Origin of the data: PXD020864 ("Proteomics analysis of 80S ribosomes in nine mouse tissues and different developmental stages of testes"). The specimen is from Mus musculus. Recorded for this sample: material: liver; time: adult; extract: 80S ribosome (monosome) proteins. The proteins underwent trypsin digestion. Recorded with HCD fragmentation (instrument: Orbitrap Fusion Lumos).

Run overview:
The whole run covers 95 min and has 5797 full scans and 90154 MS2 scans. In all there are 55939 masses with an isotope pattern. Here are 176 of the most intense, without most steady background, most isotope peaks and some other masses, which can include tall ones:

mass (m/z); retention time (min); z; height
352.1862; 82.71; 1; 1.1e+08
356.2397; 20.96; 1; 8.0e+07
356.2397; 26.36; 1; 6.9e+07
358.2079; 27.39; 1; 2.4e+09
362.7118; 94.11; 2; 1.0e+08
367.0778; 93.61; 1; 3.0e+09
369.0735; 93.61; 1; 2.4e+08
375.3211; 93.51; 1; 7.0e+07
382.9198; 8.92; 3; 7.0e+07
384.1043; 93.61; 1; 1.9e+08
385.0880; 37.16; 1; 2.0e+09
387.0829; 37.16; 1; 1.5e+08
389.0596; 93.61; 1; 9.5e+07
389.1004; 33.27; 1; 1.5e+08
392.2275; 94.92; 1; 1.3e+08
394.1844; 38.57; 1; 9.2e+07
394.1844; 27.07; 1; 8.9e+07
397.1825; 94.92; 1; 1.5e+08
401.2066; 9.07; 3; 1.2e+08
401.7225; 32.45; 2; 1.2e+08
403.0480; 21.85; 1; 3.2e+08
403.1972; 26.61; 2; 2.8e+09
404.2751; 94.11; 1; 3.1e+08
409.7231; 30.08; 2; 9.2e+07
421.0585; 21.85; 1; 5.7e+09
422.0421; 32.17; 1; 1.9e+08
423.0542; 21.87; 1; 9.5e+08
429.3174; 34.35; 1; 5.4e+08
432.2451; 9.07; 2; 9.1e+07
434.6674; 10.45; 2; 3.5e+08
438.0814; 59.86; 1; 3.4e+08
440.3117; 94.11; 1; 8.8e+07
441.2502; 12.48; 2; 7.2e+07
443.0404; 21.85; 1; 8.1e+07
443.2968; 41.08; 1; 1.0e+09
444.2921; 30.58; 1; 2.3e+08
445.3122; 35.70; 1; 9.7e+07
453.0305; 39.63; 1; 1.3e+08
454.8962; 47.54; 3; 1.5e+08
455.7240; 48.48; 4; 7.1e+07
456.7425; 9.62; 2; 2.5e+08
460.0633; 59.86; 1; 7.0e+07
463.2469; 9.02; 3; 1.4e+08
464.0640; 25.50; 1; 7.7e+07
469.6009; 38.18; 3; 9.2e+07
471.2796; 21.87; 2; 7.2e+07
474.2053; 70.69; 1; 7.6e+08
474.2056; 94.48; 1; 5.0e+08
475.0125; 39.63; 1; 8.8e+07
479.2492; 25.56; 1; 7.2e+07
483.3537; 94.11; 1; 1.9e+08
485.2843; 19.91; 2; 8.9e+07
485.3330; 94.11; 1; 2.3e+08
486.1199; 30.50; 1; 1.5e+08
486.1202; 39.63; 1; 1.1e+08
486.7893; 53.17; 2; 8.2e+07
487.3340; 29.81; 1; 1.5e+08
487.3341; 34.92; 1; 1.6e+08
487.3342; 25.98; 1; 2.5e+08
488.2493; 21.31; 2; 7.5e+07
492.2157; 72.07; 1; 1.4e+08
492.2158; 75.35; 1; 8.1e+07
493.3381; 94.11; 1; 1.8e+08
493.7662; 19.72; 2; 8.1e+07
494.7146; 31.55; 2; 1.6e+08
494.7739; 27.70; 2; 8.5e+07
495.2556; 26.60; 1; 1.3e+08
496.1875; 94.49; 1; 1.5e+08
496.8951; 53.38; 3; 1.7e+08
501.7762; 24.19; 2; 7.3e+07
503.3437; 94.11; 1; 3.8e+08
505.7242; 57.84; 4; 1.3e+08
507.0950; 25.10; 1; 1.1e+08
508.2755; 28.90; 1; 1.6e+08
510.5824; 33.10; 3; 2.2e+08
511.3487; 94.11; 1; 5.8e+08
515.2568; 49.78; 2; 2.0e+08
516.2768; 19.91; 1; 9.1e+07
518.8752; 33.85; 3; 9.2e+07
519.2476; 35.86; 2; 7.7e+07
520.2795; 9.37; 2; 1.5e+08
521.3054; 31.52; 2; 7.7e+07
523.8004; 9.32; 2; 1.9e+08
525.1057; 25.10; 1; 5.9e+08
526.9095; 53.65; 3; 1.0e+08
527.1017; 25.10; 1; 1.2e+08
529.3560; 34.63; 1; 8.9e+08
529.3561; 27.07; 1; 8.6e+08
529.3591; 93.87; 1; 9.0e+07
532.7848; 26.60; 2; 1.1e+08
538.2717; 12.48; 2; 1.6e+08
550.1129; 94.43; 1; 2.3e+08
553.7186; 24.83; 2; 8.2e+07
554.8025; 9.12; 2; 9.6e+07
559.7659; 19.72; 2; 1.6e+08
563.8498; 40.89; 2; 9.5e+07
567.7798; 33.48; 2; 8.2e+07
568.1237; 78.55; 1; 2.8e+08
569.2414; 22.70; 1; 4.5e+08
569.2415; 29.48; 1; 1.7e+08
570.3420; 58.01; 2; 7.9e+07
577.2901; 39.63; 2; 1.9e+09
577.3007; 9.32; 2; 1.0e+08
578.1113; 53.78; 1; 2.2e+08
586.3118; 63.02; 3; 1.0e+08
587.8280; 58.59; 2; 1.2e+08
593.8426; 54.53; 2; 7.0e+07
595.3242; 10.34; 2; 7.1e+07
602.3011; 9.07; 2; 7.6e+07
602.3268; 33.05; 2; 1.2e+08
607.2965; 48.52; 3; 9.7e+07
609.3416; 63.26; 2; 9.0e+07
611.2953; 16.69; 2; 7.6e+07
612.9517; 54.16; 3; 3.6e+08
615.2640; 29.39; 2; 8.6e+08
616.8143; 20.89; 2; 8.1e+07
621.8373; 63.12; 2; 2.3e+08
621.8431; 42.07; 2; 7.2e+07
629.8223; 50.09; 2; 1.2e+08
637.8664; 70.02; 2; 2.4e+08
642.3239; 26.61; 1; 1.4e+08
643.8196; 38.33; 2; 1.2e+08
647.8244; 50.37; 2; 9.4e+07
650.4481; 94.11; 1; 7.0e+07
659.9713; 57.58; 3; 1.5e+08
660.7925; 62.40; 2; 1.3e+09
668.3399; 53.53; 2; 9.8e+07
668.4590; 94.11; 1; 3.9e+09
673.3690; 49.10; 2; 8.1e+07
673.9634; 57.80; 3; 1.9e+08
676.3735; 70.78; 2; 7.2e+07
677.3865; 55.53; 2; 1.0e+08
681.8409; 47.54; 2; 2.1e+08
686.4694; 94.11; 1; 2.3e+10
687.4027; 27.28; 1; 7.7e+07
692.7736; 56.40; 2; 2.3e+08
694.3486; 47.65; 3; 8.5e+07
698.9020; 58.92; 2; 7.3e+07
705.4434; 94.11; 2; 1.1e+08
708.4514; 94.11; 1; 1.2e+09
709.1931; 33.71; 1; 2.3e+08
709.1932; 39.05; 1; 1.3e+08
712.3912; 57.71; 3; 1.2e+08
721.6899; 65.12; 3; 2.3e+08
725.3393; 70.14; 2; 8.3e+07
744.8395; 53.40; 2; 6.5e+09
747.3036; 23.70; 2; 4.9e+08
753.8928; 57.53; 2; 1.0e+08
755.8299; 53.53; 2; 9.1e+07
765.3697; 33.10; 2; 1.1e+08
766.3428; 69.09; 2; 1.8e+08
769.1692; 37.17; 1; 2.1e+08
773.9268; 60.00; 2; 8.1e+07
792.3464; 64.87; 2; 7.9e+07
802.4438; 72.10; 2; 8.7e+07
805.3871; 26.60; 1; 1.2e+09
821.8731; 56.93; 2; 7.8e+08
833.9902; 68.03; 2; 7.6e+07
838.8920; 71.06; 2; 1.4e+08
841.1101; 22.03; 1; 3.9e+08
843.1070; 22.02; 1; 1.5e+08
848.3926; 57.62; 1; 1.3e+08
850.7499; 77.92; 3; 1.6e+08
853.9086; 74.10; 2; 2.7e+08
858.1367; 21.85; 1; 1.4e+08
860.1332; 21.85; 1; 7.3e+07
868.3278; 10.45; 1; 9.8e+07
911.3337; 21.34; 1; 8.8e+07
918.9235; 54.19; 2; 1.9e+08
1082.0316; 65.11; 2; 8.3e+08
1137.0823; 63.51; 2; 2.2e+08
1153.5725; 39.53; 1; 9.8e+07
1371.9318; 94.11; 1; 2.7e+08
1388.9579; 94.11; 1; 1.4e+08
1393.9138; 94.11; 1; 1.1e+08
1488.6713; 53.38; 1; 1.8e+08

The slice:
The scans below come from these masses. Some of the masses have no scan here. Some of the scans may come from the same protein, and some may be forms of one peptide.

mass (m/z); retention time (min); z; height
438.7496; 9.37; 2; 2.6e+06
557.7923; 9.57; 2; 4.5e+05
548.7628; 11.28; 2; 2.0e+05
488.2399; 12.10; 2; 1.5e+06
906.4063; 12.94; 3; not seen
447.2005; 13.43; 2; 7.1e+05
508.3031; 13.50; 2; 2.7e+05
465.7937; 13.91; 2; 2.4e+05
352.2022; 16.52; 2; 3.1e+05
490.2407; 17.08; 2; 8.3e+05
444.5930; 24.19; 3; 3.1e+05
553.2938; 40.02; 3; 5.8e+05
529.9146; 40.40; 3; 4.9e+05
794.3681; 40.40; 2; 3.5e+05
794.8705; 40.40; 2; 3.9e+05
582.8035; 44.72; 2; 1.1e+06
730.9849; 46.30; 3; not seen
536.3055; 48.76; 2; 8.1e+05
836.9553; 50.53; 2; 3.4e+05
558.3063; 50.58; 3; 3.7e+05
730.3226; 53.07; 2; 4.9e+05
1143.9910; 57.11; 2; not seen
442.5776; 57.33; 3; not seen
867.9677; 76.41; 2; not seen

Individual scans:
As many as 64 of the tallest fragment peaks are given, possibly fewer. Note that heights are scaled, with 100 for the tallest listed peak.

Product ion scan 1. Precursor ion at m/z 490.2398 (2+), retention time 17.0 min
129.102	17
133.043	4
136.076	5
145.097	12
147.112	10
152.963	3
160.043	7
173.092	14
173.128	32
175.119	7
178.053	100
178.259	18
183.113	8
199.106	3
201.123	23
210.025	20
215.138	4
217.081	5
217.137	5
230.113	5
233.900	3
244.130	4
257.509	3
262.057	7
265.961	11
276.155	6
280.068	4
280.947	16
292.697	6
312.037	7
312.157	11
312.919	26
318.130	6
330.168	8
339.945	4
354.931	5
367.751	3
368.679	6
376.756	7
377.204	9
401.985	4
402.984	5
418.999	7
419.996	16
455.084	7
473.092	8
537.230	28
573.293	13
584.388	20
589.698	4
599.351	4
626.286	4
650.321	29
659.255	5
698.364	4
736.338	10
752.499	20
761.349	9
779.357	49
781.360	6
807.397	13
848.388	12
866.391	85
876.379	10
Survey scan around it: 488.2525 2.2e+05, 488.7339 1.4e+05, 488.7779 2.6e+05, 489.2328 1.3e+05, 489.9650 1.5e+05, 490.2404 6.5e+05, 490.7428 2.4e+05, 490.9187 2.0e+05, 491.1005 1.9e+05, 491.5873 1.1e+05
Peptide matches:
1. LSEIC[Carbamidomethyl]TEK - 0.99
Protein: E3 ubiquitin-protein ligase listerin (Ltn1, Q6A009)
Fragment assignments: y(1)-H2O at 129.10, imm C(cam) at 133.04, y(1) at 147.11, a(2) at 173.13, b(2)-H2O at 183.11, b(2) at 201.12, y(2) at 276.16, b(3)-H2O at 312.16, b(3) at 330.17, y(3) at 377.20, y(4) at 537.23, y(5) at 650.32, y(6)-H2O at 761.35, y(6) at 779.36, y(7)-H2O at 848.39, y(7) at 866.39

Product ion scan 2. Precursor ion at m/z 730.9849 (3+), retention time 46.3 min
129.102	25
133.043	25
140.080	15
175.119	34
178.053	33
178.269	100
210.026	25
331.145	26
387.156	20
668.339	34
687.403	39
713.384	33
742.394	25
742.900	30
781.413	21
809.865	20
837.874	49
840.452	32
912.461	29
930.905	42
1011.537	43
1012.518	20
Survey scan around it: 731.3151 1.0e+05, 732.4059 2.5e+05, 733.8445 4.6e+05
Peptide matches:
1. LGC[Carbamidomethyl]GEGGC[Carbamidomethyl]GAC[Carbamidomethyl]TVMISKYDR - 0.90
Protein: Xanthine dehydrogenase/oxidase (Xdh, Q00519)
Fragment assignments: imm C(cam) at 133.04, y(1) at 175.12, b(3) at 331.15, y(5) at 668.34, y(6) at 781.41, y(15)++ at 837.87, y(7) at 912.46, y(17)++ at 930.91, y(8) at 1011.54

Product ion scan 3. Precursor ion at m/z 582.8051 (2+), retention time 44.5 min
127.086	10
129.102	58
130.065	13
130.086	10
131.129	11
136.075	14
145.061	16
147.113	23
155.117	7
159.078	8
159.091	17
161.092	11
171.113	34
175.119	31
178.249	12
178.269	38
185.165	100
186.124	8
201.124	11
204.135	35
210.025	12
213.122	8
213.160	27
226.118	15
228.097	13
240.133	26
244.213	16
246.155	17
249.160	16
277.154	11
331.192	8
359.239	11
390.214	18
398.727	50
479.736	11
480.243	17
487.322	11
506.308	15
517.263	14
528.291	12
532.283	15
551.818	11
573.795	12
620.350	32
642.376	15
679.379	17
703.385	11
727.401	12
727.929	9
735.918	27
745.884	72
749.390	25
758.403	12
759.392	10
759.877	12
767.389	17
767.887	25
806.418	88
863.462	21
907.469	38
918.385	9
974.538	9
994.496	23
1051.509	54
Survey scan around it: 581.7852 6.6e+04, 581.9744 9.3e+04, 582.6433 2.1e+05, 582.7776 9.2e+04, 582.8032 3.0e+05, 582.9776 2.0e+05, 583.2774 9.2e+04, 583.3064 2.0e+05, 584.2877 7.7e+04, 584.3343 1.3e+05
Peptide matches:
1. LGSTGENFLAR - 0.99
Protein: Alpha-methylacyl-CoA racemase (Amacr, O09174)
Fragment assignments: b(2) at 171.11, y(1) at 175.12, b(3)-H2O at 240.13, y(2) at 246.16, y(3) at 359.24, y(4) at 506.31, prec-H2O++ at 573.80, y(5) at 620.35, y(6) at 749.39, y(7) at 806.42, y(8) at 907.47, y(9) at 994.50, y(10) at 1051.51

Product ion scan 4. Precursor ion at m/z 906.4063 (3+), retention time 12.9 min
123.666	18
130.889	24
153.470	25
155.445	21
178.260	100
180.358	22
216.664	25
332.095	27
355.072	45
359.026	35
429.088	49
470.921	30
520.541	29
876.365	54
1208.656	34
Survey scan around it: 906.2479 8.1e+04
Peptide matches: none found

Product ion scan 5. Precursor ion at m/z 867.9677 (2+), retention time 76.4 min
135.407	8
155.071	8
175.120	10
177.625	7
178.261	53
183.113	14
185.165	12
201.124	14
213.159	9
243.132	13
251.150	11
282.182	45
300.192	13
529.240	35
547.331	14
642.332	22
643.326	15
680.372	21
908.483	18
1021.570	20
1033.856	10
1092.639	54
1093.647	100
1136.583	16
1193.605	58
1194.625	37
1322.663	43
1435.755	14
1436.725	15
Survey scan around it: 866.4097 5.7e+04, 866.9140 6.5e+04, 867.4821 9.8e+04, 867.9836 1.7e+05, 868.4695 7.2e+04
Peptide matches:
1. VTVLEGDILDTQYLR - 0.99
Protein: 3 beta-hydroxysteroid dehydrogenase/Delta 5-->4-isomerase type 3 (Hsd3b3, P26150) (or a close relative)
Fragment assignments: y(1) at 175.12, b(2)-H2O at 183.11, internal VL-CO at 185.17, b(2) at 201.12, internal VL at 213.16, internal LE at 243.13, b(3)-H2O at 282.18, b(3) at 300.19, y(5) at 680.37, y(7) at 908.48, y(8) at 1021.57, y(9) at 1136.58, y(10) at 1193.61, y(11) at 1322.66, y(12) at 1435.76

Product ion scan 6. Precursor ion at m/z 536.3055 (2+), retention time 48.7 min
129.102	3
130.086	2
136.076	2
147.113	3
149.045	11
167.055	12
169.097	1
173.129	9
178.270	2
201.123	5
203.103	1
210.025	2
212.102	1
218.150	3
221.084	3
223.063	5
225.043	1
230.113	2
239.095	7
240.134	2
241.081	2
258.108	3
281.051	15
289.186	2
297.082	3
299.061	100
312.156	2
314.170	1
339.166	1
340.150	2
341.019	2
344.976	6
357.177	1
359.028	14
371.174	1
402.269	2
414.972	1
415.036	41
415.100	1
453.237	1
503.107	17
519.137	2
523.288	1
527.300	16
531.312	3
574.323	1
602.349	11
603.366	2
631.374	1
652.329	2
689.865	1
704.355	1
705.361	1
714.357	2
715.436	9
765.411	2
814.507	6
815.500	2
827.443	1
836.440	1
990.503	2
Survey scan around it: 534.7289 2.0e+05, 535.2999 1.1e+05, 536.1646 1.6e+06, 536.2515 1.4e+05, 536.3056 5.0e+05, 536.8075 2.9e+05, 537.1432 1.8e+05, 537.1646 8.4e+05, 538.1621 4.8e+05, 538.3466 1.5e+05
Peptide matches:
1. QEVLAELAAK - 0.99
Protein: Alanine aminotransferase 1 (Gpt, Q8QZR5)
Fragment assignments: y(1)-H2O at 129.10, y(1)-NH3 at 130.09, y(1) at 147.11, y(2)-NH3 at 201.12, y(2) at 218.15, a(2) at 230.11, b(2)-NH3 at 241.08, b(2) at 258.11, y(3) at 289.19, internal LAE at 314.17, b(3)-H2O at 339.17, b(3)-NH3 at 340.15, b(3) at 357.18, y(4) at 402.27, b(4)-NH3 at 453.24, b(5)-H2O at 523.29, prec-H2O++ at 527.30, y(5) at 531.31, y(6) at 602.35, b(6)-H2O at 652.33, y(7) at 715.44, b(7)-H2O at 765.41, y(8) at 814.51, b(8)-H2O at 836.44

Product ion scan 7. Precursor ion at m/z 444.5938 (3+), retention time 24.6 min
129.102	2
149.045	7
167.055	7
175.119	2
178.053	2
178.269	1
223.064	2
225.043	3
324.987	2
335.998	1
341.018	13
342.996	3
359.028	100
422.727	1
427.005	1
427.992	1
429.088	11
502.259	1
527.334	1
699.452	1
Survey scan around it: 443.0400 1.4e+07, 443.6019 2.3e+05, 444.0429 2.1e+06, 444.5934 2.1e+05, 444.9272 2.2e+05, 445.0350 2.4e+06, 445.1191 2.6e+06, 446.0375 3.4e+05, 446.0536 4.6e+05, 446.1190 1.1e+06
Peptide matches:
1. VLDKVFKPETR - 0.60
Protein: 3 beta-hydroxysteroid dehydrogenase/Delta 5-->4-isomerase type 3 (Hsd3b3, P26150), if the peptide is right
Fragment assignments: y(1) at 175.12, y(4) at 502.26

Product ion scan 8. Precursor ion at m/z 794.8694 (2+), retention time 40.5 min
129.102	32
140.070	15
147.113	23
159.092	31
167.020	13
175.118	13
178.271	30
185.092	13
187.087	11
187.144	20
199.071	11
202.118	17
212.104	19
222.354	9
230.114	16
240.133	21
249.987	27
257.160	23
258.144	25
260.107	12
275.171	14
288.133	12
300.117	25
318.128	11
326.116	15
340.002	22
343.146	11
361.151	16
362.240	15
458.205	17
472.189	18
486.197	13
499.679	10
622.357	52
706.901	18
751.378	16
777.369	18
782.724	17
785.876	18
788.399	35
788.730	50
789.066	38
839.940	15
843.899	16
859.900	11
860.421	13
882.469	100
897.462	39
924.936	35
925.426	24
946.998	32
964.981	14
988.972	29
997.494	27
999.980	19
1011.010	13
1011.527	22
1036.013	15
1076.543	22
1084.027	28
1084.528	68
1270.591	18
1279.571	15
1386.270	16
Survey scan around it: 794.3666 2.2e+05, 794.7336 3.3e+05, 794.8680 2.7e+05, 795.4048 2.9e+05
Peptide matches:
1. ESTWSDPYPYSKK as its M+1 isotope - 0.99
Protein: 3 beta-hydroxysteroid dehydrogenase/Delta 5-->4-isomerase type 3 (Hsd3b3, P26150) (or a close relative)
Fragment assignments: y(1)-H2O at 129.10, y(1) at 147.11, imm W at 159.09, b(2)-H2O at 199.07, b(3)-H2O at 300.12, b(3) at 318.13, y(3) at 362.24, b(4)-H2O at 486.20, y(5) at 622.36, y(7) at 882.47, y(8) at 997.49, y(9) at 1084.53

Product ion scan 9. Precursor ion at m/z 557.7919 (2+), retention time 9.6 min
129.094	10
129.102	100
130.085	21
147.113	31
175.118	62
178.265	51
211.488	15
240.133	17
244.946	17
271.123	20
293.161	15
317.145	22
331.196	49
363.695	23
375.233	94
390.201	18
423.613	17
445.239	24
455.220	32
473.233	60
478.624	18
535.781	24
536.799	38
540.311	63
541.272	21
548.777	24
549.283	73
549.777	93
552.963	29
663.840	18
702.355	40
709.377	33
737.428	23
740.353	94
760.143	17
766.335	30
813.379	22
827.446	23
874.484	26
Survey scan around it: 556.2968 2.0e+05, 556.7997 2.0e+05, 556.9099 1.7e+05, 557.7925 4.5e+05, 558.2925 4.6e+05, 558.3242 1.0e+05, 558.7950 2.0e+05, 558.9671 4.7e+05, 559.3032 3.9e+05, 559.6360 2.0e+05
Peptide matches: no confident match

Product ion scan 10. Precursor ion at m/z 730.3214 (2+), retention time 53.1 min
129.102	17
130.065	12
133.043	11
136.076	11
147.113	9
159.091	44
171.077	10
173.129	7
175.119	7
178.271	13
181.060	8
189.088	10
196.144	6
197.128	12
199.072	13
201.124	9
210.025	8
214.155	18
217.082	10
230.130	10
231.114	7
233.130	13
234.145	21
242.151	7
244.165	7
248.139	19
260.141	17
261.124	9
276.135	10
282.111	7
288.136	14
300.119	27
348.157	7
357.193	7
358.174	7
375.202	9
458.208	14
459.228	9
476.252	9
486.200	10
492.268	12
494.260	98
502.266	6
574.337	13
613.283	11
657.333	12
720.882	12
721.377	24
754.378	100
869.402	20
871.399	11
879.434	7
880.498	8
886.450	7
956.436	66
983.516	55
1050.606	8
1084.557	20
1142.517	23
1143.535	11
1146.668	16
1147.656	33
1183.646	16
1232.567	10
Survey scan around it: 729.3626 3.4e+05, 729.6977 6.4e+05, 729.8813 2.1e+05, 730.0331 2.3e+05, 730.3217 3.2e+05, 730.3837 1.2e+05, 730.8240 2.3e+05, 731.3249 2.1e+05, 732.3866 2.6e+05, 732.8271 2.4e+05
Peptide matches:
1. ESTWSDPYPYSK - 0.99
Protein: 3 beta-hydroxysteroid dehydrogenase/Delta 5-->4-isomerase type 3 (Hsd3b3, P26150) (or a close relative)
Fragment assignments: y(1)-H2O at 129.10, imm Y at 136.08, y(1) at 147.11, imm W at 159.09, a(2) at 189.09, b(2)-H2O at 199.07, b(2) at 217.08, internal PY-CO at 233.13, y(2) at 234.15, internal TW-CO at 260.14, internal PY at 261.12, internal TW at 288.14, b(3)-H2O at 300.12, internal PYS at 348.16, internal PYP at 358.17, y(4)-H2O at 476.25, b(4)-H2O at 486.20, y(4) at 494.26, y(10)-H2O++ at 613.28, y(6) at 754.38, y(7) at 869.40, y(8) at 956.44, y(9) at 1142.52

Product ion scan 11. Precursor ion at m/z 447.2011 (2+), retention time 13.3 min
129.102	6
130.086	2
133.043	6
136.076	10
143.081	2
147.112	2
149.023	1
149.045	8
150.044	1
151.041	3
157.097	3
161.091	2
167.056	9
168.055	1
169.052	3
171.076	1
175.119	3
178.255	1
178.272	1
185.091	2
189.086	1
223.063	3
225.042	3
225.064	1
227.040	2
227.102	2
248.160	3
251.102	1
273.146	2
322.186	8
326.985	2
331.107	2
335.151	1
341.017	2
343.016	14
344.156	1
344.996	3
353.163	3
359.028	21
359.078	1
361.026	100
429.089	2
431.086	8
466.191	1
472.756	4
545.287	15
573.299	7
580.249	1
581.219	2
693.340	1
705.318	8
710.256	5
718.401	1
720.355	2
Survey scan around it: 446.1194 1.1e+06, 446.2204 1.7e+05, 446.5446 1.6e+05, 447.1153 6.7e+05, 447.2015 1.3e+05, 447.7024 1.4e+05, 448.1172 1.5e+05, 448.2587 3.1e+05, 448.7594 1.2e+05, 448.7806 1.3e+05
Peptide matches:
1. STC[Carbamidomethyl]PLC[Carbamidomethyl]R - 0.85
Protein: E3 ubiquitin-protein ligase listerin (Ltn1, Q6A009) (or a close relative)
Fragment assignments: imm C(cam) at 133.04, a(2) at 161.09, b(2)-H2O at 171.08, y(1) at 175.12, b(2) at 189.09, y(4)++ at 273.15, b(3)-H2O at 331.11, y(2) at 335.15, y(5)++ at 353.16, y(4) at 545.29, y(5) at 705.32

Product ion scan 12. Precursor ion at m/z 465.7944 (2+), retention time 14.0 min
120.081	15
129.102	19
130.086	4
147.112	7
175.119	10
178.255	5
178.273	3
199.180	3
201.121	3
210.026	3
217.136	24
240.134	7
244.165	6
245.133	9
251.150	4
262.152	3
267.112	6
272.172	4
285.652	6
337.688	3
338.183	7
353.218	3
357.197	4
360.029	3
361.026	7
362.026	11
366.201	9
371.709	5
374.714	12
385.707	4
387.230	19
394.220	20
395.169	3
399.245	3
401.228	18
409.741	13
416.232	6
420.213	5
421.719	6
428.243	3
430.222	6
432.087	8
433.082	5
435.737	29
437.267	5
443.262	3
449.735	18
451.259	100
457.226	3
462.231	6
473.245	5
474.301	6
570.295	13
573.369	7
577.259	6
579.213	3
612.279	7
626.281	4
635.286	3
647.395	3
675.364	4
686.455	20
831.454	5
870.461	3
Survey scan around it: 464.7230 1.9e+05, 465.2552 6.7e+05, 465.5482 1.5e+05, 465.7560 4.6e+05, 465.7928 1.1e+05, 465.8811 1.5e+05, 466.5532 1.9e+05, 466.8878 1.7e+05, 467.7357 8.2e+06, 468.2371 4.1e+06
Peptide matches:
1. MILVAQKK - 0.90
Protein: E3 ubiquitin-protein ligase listerin (Ltn1, Q6A009)
Fragment assignments: y(1)-H2O at 129.10, y(1)-NH3 at 130.09, y(1) at 147.11, a(2) at 217.14, b(2) at 245.13, y(4) at 474.30, y(5) at 573.37, y(6) at 686.46

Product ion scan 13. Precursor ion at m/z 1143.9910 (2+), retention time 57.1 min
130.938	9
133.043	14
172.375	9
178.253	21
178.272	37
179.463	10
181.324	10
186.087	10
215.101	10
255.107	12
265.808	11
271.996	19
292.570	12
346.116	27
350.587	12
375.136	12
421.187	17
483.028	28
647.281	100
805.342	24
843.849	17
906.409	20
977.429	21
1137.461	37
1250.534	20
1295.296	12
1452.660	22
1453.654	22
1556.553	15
Peptide matches:
1. NAC[Carbamidomethyl]VDQFTTLC[Carbamidomethyl]ATGTPENC[Carbamidomethyl]K - 0.99
Protein: Xanthine dehydrogenase/oxidase (Xdh, Q00519)
Fragment assignments: imm C(cam) at 133.04, b(2) at 186.09, internal VD at 215.10, b(3) at 346.12, y(3) at 421.19, y(5) at 647.28, y(7) at 805.34, y(8) at 906.41, y(9) at 977.43, y(10) at 1137.46, y(11) at 1250.53, y(13) at 1452.66, y(13) isotope at 1453.65

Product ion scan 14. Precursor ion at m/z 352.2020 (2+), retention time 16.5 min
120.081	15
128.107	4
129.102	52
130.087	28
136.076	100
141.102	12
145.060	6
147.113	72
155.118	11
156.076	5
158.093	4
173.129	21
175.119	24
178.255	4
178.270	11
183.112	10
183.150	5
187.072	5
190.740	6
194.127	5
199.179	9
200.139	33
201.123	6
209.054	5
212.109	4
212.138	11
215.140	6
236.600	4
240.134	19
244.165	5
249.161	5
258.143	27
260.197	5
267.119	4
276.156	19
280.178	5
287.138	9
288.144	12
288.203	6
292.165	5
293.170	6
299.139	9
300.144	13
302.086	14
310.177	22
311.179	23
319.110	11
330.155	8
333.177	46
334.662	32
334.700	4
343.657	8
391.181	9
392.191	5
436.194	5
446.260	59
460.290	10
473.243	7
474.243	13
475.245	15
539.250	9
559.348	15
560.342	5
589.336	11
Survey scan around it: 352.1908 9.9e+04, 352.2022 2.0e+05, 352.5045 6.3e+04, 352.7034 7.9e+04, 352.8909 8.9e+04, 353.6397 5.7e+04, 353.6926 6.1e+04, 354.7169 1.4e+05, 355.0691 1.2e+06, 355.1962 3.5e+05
Peptide matches:
1. GSILGEK - 0.95
Protein: E3 ubiquitin-protein ligase listerin (Ltn1, Q6A009) (or a close relative)
Fragment assignments: y(1)-H2O at 129.10, y(1)-NH3 at 130.09, b(2) at 145.06, y(1) at 147.11, b(3)-H2O at 240.13, b(3) at 258.14, y(2) at 276.16, y(5)++ at 280.18, y(3) at 333.18, y(4) at 446.26, y(5) at 559.35

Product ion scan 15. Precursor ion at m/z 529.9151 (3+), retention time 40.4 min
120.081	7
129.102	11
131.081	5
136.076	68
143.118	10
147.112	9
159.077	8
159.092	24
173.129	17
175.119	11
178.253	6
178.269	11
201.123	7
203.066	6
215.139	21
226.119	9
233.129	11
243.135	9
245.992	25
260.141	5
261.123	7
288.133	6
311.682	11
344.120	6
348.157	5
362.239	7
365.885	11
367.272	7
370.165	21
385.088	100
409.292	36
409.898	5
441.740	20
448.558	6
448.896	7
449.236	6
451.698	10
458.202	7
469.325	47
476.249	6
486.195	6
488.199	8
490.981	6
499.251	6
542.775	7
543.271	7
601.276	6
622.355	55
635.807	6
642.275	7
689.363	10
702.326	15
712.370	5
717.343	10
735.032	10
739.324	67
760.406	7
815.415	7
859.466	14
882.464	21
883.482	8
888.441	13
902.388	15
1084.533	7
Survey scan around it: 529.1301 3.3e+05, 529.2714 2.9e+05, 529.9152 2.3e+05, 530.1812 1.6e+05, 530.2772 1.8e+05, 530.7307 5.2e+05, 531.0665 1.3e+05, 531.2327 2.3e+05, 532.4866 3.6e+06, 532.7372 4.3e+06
Relative to scan 10, the neutral mass is about 128.10 Da heavier. Recurring here: scan 10's y(1). Moved by the same mass: scan 10's y(2) to 362.24 (y(3) here), y(4) to 622.36 (y(5) here), y(6) to 882.46 (y(7) here), y(8) to 1084.53 (y(9) here).
Peptide matches:
1. ESTWSDPYPYSKK - 0.99
Protein: 3 beta-hydroxysteroid dehydrogenase/Delta 5-->4-isomerase type 3 (Hsd3b3, P26150) (or a close relative)
Fragment assignments: y(1)-H2O at 129.10, imm Y at 136.08, y(1) at 147.11, imm W at 159.09, y(5)++ at 311.68, internal PYS at 348.16, y(3) at 362.24, y(7)++ at 441.74, internal PYSK at 476.25, b(4)-H2O at 486.20, y(8)++ at 499.25, y(9)++ at 542.78, y(9)++ isotope at 543.27, y(5) at 622.36, y(10)++ at 635.81, y(7) at 882.46, y(9) at 1084.53

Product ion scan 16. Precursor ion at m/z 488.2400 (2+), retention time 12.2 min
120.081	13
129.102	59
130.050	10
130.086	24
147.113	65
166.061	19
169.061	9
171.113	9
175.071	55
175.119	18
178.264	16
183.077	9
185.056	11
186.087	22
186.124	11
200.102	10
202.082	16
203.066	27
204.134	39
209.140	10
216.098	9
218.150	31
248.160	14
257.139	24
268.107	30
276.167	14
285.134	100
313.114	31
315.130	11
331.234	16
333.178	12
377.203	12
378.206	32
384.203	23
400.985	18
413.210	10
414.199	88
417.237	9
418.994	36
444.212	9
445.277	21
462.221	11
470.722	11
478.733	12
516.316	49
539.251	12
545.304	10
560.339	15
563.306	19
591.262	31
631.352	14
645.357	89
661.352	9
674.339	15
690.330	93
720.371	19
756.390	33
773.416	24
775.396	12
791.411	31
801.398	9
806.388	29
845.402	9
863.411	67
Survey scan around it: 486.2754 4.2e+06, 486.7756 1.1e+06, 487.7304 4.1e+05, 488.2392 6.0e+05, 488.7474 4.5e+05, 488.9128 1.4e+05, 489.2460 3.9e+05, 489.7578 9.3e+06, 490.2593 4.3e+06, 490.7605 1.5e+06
Peptide matches:
1. DSQEANLAK - 0.99
Protein: Emopamil-binding protein-like (Ebpl, Q9D0P0)
Fragment assignments: y(1)-H2O at 129.10, y(1)-NH3 at 130.09, y(1) at 147.11, a(2) at 175.07, b(2)-H2O at 185.06, b(2) at 203.07, y(2) at 218.15, b(3)-H2O at 313.11, internal EAN at 315.13, y(3) at 331.23, y(7)-H2O++ at 378.21, y(4) at 445.28, y(5) at 516.32, y(6) at 645.36, y(7)-NH3 at 756.39, y(7) at 773.42
Likely also present: FHVEEEGK (2+), giving y(2) at 204.13, b(2) at 285.13, y(3) at 333.18, b(3) at 384.20, y(4) at 462.22, y(5) at 591.26, y(6) at 690.33

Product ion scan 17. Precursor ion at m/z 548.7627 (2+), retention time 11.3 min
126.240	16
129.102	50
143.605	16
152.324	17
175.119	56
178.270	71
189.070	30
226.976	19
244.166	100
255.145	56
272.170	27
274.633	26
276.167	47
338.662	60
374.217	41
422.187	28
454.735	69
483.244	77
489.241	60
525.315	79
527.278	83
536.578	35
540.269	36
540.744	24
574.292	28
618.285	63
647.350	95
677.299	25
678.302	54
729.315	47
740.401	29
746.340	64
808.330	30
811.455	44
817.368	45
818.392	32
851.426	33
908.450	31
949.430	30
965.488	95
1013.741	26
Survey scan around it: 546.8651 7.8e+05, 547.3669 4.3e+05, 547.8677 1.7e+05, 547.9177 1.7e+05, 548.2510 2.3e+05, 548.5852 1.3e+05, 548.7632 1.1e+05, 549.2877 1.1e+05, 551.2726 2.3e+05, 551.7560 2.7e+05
Peptide matches:
1. MGGGFGGKETR - 0.99
Protein: Xanthine dehydrogenase/oxidase (Xdh, Q00519)
Fragment assignments: y(1) at 175.12, b(2) at 189.07, y(2) at 276.17, y(9)++ at 454.74, y(10)++ at 483.24, y(6) at 647.35, y(8) at 851.43, y(9) at 908.45, y(10) at 965.49
Likely also present: QSVNHQMAQEDAQR (3+), giving y(3) at 374.22, y(4) at 489.24, y(5) at 618.29, y(6) at 746.34

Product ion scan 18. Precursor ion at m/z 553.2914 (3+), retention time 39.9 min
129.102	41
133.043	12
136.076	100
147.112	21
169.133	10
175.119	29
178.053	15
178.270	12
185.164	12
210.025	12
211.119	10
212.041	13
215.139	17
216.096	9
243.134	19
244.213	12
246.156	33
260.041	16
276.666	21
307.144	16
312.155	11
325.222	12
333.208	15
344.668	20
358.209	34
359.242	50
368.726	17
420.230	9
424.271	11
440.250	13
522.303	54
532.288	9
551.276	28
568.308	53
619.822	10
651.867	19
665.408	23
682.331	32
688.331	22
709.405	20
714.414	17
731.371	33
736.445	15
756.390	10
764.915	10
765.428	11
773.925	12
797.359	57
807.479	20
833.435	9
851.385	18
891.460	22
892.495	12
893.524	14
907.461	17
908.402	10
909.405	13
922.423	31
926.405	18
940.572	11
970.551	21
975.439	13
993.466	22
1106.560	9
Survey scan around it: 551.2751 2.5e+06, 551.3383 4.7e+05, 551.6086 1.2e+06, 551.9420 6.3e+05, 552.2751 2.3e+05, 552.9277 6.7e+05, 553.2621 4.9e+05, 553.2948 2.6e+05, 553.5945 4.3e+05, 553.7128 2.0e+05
Peptide matches:
1. ARPVQIAAYHMLC[Carbamidomethyl]K - 0.99
Protein: E3 ubiquitin-protein ligase listerin (Ltn1, Q6A009)
Fragment assignments: y(1)-H2O at 129.10, imm C(cam) at 133.04, imm Y at 136.08, y(1) at 147.11, b(2)-NH3 at 211.12, b(5)++ at 276.67, y(2) at 307.14, b(6)++ at 333.21, y(5)++ at 344.67, b(7)++ at 368.73, y(3) at 420.23, b(4) at 424.27, y(4) at 551.28, b(11)++ at 619.82, b(6) at 665.41, y(5) at 688.33, b(7) at 736.45, b(13)++ at 756.39, b(8) at 807.48, y(6) at 851.39, y(7) at 922.42, b(9) at 970.55, y(8) at 993.47, y(9) at 1106.56
Likely also present: KPVDQYEDC[Carbamidomethyl]YLAR (3+), giving y(1) at 175.12, y(2) at 246.16, b(3) at 325.22, y(3) at 359.24, b(4) at 440.25, y(4) at 522.30, b(5) at 568.31, y(5) at 682.33, b(6) at 731.37, y(6) at 797.36, y(7) at 926.41, b(8) at 975.44

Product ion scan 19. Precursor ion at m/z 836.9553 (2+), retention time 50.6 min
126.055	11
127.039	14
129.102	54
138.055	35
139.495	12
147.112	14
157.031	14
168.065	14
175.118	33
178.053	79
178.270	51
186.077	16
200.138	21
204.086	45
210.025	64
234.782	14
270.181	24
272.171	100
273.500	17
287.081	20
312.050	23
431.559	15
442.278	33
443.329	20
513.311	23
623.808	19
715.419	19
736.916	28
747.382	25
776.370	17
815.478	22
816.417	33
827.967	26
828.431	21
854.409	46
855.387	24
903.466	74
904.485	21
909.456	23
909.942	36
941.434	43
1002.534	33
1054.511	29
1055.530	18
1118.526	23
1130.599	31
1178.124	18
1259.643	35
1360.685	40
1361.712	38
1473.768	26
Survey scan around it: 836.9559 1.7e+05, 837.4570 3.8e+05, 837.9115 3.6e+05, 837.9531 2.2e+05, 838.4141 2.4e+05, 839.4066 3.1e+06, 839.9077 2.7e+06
Peptide matches:
1. AKLTEQVFNEAPGIR - 0.98
Protein: Alanine aminotransferase 1 (Gpt, Q8QZR5)
Fragment assignments: y(1) at 175.12, b(2) at 200.14, y(4) at 442.28, y(5) at 513.31, prec-NH3++ at 828.43, y(8) at 903.47, y(9) at 1002.53, y(10) at 1130.60, y(11) at 1259.64, y(12) at 1360.69, y(13) at 1473.77

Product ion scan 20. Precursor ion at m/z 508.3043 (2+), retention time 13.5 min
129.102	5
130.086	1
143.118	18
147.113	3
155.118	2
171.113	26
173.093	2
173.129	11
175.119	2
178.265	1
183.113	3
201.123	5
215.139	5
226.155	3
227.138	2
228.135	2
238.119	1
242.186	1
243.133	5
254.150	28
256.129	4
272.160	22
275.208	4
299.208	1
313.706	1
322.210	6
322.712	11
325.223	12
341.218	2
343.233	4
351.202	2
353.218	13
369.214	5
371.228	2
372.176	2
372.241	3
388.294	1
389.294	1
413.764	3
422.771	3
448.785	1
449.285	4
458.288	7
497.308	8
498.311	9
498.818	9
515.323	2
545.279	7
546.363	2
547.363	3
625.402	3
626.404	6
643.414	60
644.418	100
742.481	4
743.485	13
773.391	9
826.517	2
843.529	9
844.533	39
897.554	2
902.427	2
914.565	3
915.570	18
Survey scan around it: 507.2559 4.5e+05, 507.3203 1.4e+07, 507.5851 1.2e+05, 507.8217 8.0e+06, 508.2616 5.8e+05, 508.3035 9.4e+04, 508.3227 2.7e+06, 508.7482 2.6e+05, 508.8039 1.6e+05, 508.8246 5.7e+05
Peptide matches:
1. SQGVTVLRR - 0.25
Protein: Alpha-methylacyl-CoA racemase (Amacr, O09174), if the peptide is right
Fragment assignments: y(1) at 175.12, y(5)-H2O++ at 313.71, y(5)++ at 322.71, y(6)++ at 372.24, y(5)-H2O at 626.40, y(5) at 644.42, y(6) at 743.49
Likely also present: VATVPGTLKK (2+), giving y(1) at 147.11, b(2) at 171.11, b(3) at 272.16, y(2) at 275.21, b(4) at 371.23, y(5) at 546.36, y(6) at 643.41, y(7) at 742.48, y(8) at 843.53, y(9) at 914.57

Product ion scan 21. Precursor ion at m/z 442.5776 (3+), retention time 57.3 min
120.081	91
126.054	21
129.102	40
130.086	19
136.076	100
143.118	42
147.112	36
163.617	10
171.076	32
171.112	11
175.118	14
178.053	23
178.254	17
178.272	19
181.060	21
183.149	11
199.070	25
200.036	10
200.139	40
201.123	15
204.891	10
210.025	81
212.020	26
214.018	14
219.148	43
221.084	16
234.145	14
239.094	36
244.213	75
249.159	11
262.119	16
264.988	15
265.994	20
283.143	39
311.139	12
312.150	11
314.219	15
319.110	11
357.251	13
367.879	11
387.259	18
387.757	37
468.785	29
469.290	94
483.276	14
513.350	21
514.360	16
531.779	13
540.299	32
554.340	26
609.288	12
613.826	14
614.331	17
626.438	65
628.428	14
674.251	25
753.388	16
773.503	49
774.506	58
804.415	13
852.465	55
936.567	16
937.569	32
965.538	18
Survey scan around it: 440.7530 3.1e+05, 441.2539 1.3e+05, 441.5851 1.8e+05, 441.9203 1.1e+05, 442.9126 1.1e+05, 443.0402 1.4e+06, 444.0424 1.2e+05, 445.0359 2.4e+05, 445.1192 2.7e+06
Peptide matches:
1. VFNIVDRFTSK - 0.99
Protein: E3 ubiquitin-protein ligase listerin (Ltn1, Q6A009)
Fragment assignments: imm F at 120.08, y(1)-H2O at 129.10, y(1)-NH3 at 130.09, y(1) at 147.11, a(2) at 219.15, y(2) at 234.15, y(8)++ at 483.28, y(9)-NH3++ at 531.78, y(9)++ at 540.30, y(10)++ at 613.83, y(10)++ isotope at 614.33, y(6) at 753.39, y(7) at 852.47, y(8) at 965.54

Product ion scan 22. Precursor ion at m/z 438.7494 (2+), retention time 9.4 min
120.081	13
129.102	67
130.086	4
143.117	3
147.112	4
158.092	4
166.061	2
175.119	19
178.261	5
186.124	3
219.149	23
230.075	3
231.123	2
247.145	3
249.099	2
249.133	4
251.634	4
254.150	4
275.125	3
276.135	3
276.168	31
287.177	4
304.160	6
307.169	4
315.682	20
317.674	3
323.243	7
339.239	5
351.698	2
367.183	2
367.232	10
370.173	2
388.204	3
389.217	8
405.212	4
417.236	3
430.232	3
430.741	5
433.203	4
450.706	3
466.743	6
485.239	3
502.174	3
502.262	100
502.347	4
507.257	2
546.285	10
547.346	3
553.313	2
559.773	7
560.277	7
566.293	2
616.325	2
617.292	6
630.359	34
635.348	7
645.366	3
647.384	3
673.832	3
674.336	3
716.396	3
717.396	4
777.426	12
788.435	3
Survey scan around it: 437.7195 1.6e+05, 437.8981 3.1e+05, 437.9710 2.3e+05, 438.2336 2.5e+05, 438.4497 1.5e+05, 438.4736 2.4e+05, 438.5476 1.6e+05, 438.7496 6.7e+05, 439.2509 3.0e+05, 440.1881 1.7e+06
Peptide matches:
1. VFKPETR - 0.99
Protein: 3 beta-hydroxysteroid dehydrogenase/Delta 5-->4-isomerase type 3 (Hsd3b3, P26150)
Fragment assignments: imm F at 120.08, y(1)-NH3 at 158.09, y(1) at 175.12, a(2) at 219.15, b(2) at 247.15, y(4)++ at 251.63, y(2) at 276.17, y(5)-NH3++ at 307.17, y(5)++ at 315.68, b(6)++ at 351.70, y(6)++ at 389.22, y(3) at 405.21, prec-NH3++ at 430.23, y(4)-NH3 at 485.24, y(4) at 502.26, y(5) at 630.36, y(6) at 777.43

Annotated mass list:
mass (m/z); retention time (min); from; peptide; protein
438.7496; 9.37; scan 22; VFKPETR; Hsd3b3
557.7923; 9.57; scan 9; no label; -
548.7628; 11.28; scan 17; MGGGFGGKETR; Xdh
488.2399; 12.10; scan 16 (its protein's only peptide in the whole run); DSQEANLAK; Ebpl (rests on one peptide)
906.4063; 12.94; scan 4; no label; -
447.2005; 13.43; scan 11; STC[Carbamidomethyl]PLC[Carbamidomethyl]R; Ltn1 (or a close relative)
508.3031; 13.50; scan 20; SQGVTVLRR (only a guess); Amacr, if the peptide is right
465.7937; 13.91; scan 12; MILVAQKK; Ltn1
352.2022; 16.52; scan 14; GSILGEK; Ltn1 (or a close relative)
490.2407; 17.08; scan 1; LSEIC[Carbamidomethyl]TEK; Ltn1
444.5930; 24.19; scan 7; VLDKVFKPETR (uncertain); Hsd3b3, if the peptide is right
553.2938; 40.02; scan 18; ARPVQIAAYHMLC[Carbamidomethyl]K; Ltn1
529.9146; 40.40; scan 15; ESTWSDPYPYSKK; Hsd3b3 (or a close relative)
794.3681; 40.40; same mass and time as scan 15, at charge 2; ESTWSDPYPYSKK; Hsd3b3 (or a close relative)
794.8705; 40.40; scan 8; ESTWSDPYPYSKK as its M+1 isotope; Hsd3b3 (or a close relative)
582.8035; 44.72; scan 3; LGSTGENFLAR; Amacr
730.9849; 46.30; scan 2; LGC[Carbamidomethyl]GEGGC[Carbamidomethyl]GAC[Carbamidomethyl]TVMISKYDR; Xdh
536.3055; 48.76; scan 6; QEVLAELAAK; Gpt
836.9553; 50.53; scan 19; AKLTEQVFNEAPGIR; Gpt
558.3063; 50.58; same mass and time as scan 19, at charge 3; AKLTEQVFNEAPGIR; Gpt
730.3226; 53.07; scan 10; ESTWSDPYPYSK; Hsd3b3 (or a close relative)
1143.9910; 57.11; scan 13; NAC[Carbamidomethyl]VDQFTTLC[Carbamidomethyl]ATGTPENC[Carbamidomethyl]K; Xdh
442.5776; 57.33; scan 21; VFNIVDRFTSK; Ltn1
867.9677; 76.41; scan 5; VTVLEGDILDTQYLR; Hsd3b3 (or a close relative)

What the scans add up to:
- Scans 1, 11, 12, 14, 18 and 21: 6 peptides of E3 ubiquitin-protein ligase listerin (Ltn1, Q6A009). These scans cover residues 494-501, 738-744, 1006-1013, 1395-1408, 1591-1601 and 1757-1763 of its 1767 residues. 2 of the peptides could also come from a close relative.
- Scans 2, 13 and 17: 3 peptides of Xanthine dehydrogenase/oxidase (Xdh, Q00519). These scans cover residues 44-63, 797-807 and 1310-1329 of its 1335 residues.
- Scans 5, 8, 10, 15 and 22: 4 peptides of 3 beta-hydroxysteroid dehydrogenase/Delta 5-->4-isomerase type 3 (Hsd3b3, P26150). These scans cover residues 38-44, 56-70 and 148-160 of its 373 residues. 3 of the peptides could also come from a close relative. Scan 7 may belong here too.
- Scans 6 and 19: 2 peptides of Alanine aminotransferase 1 (Gpt, Q8QZR5). These scans cover residues 380-404 of its 496 residues.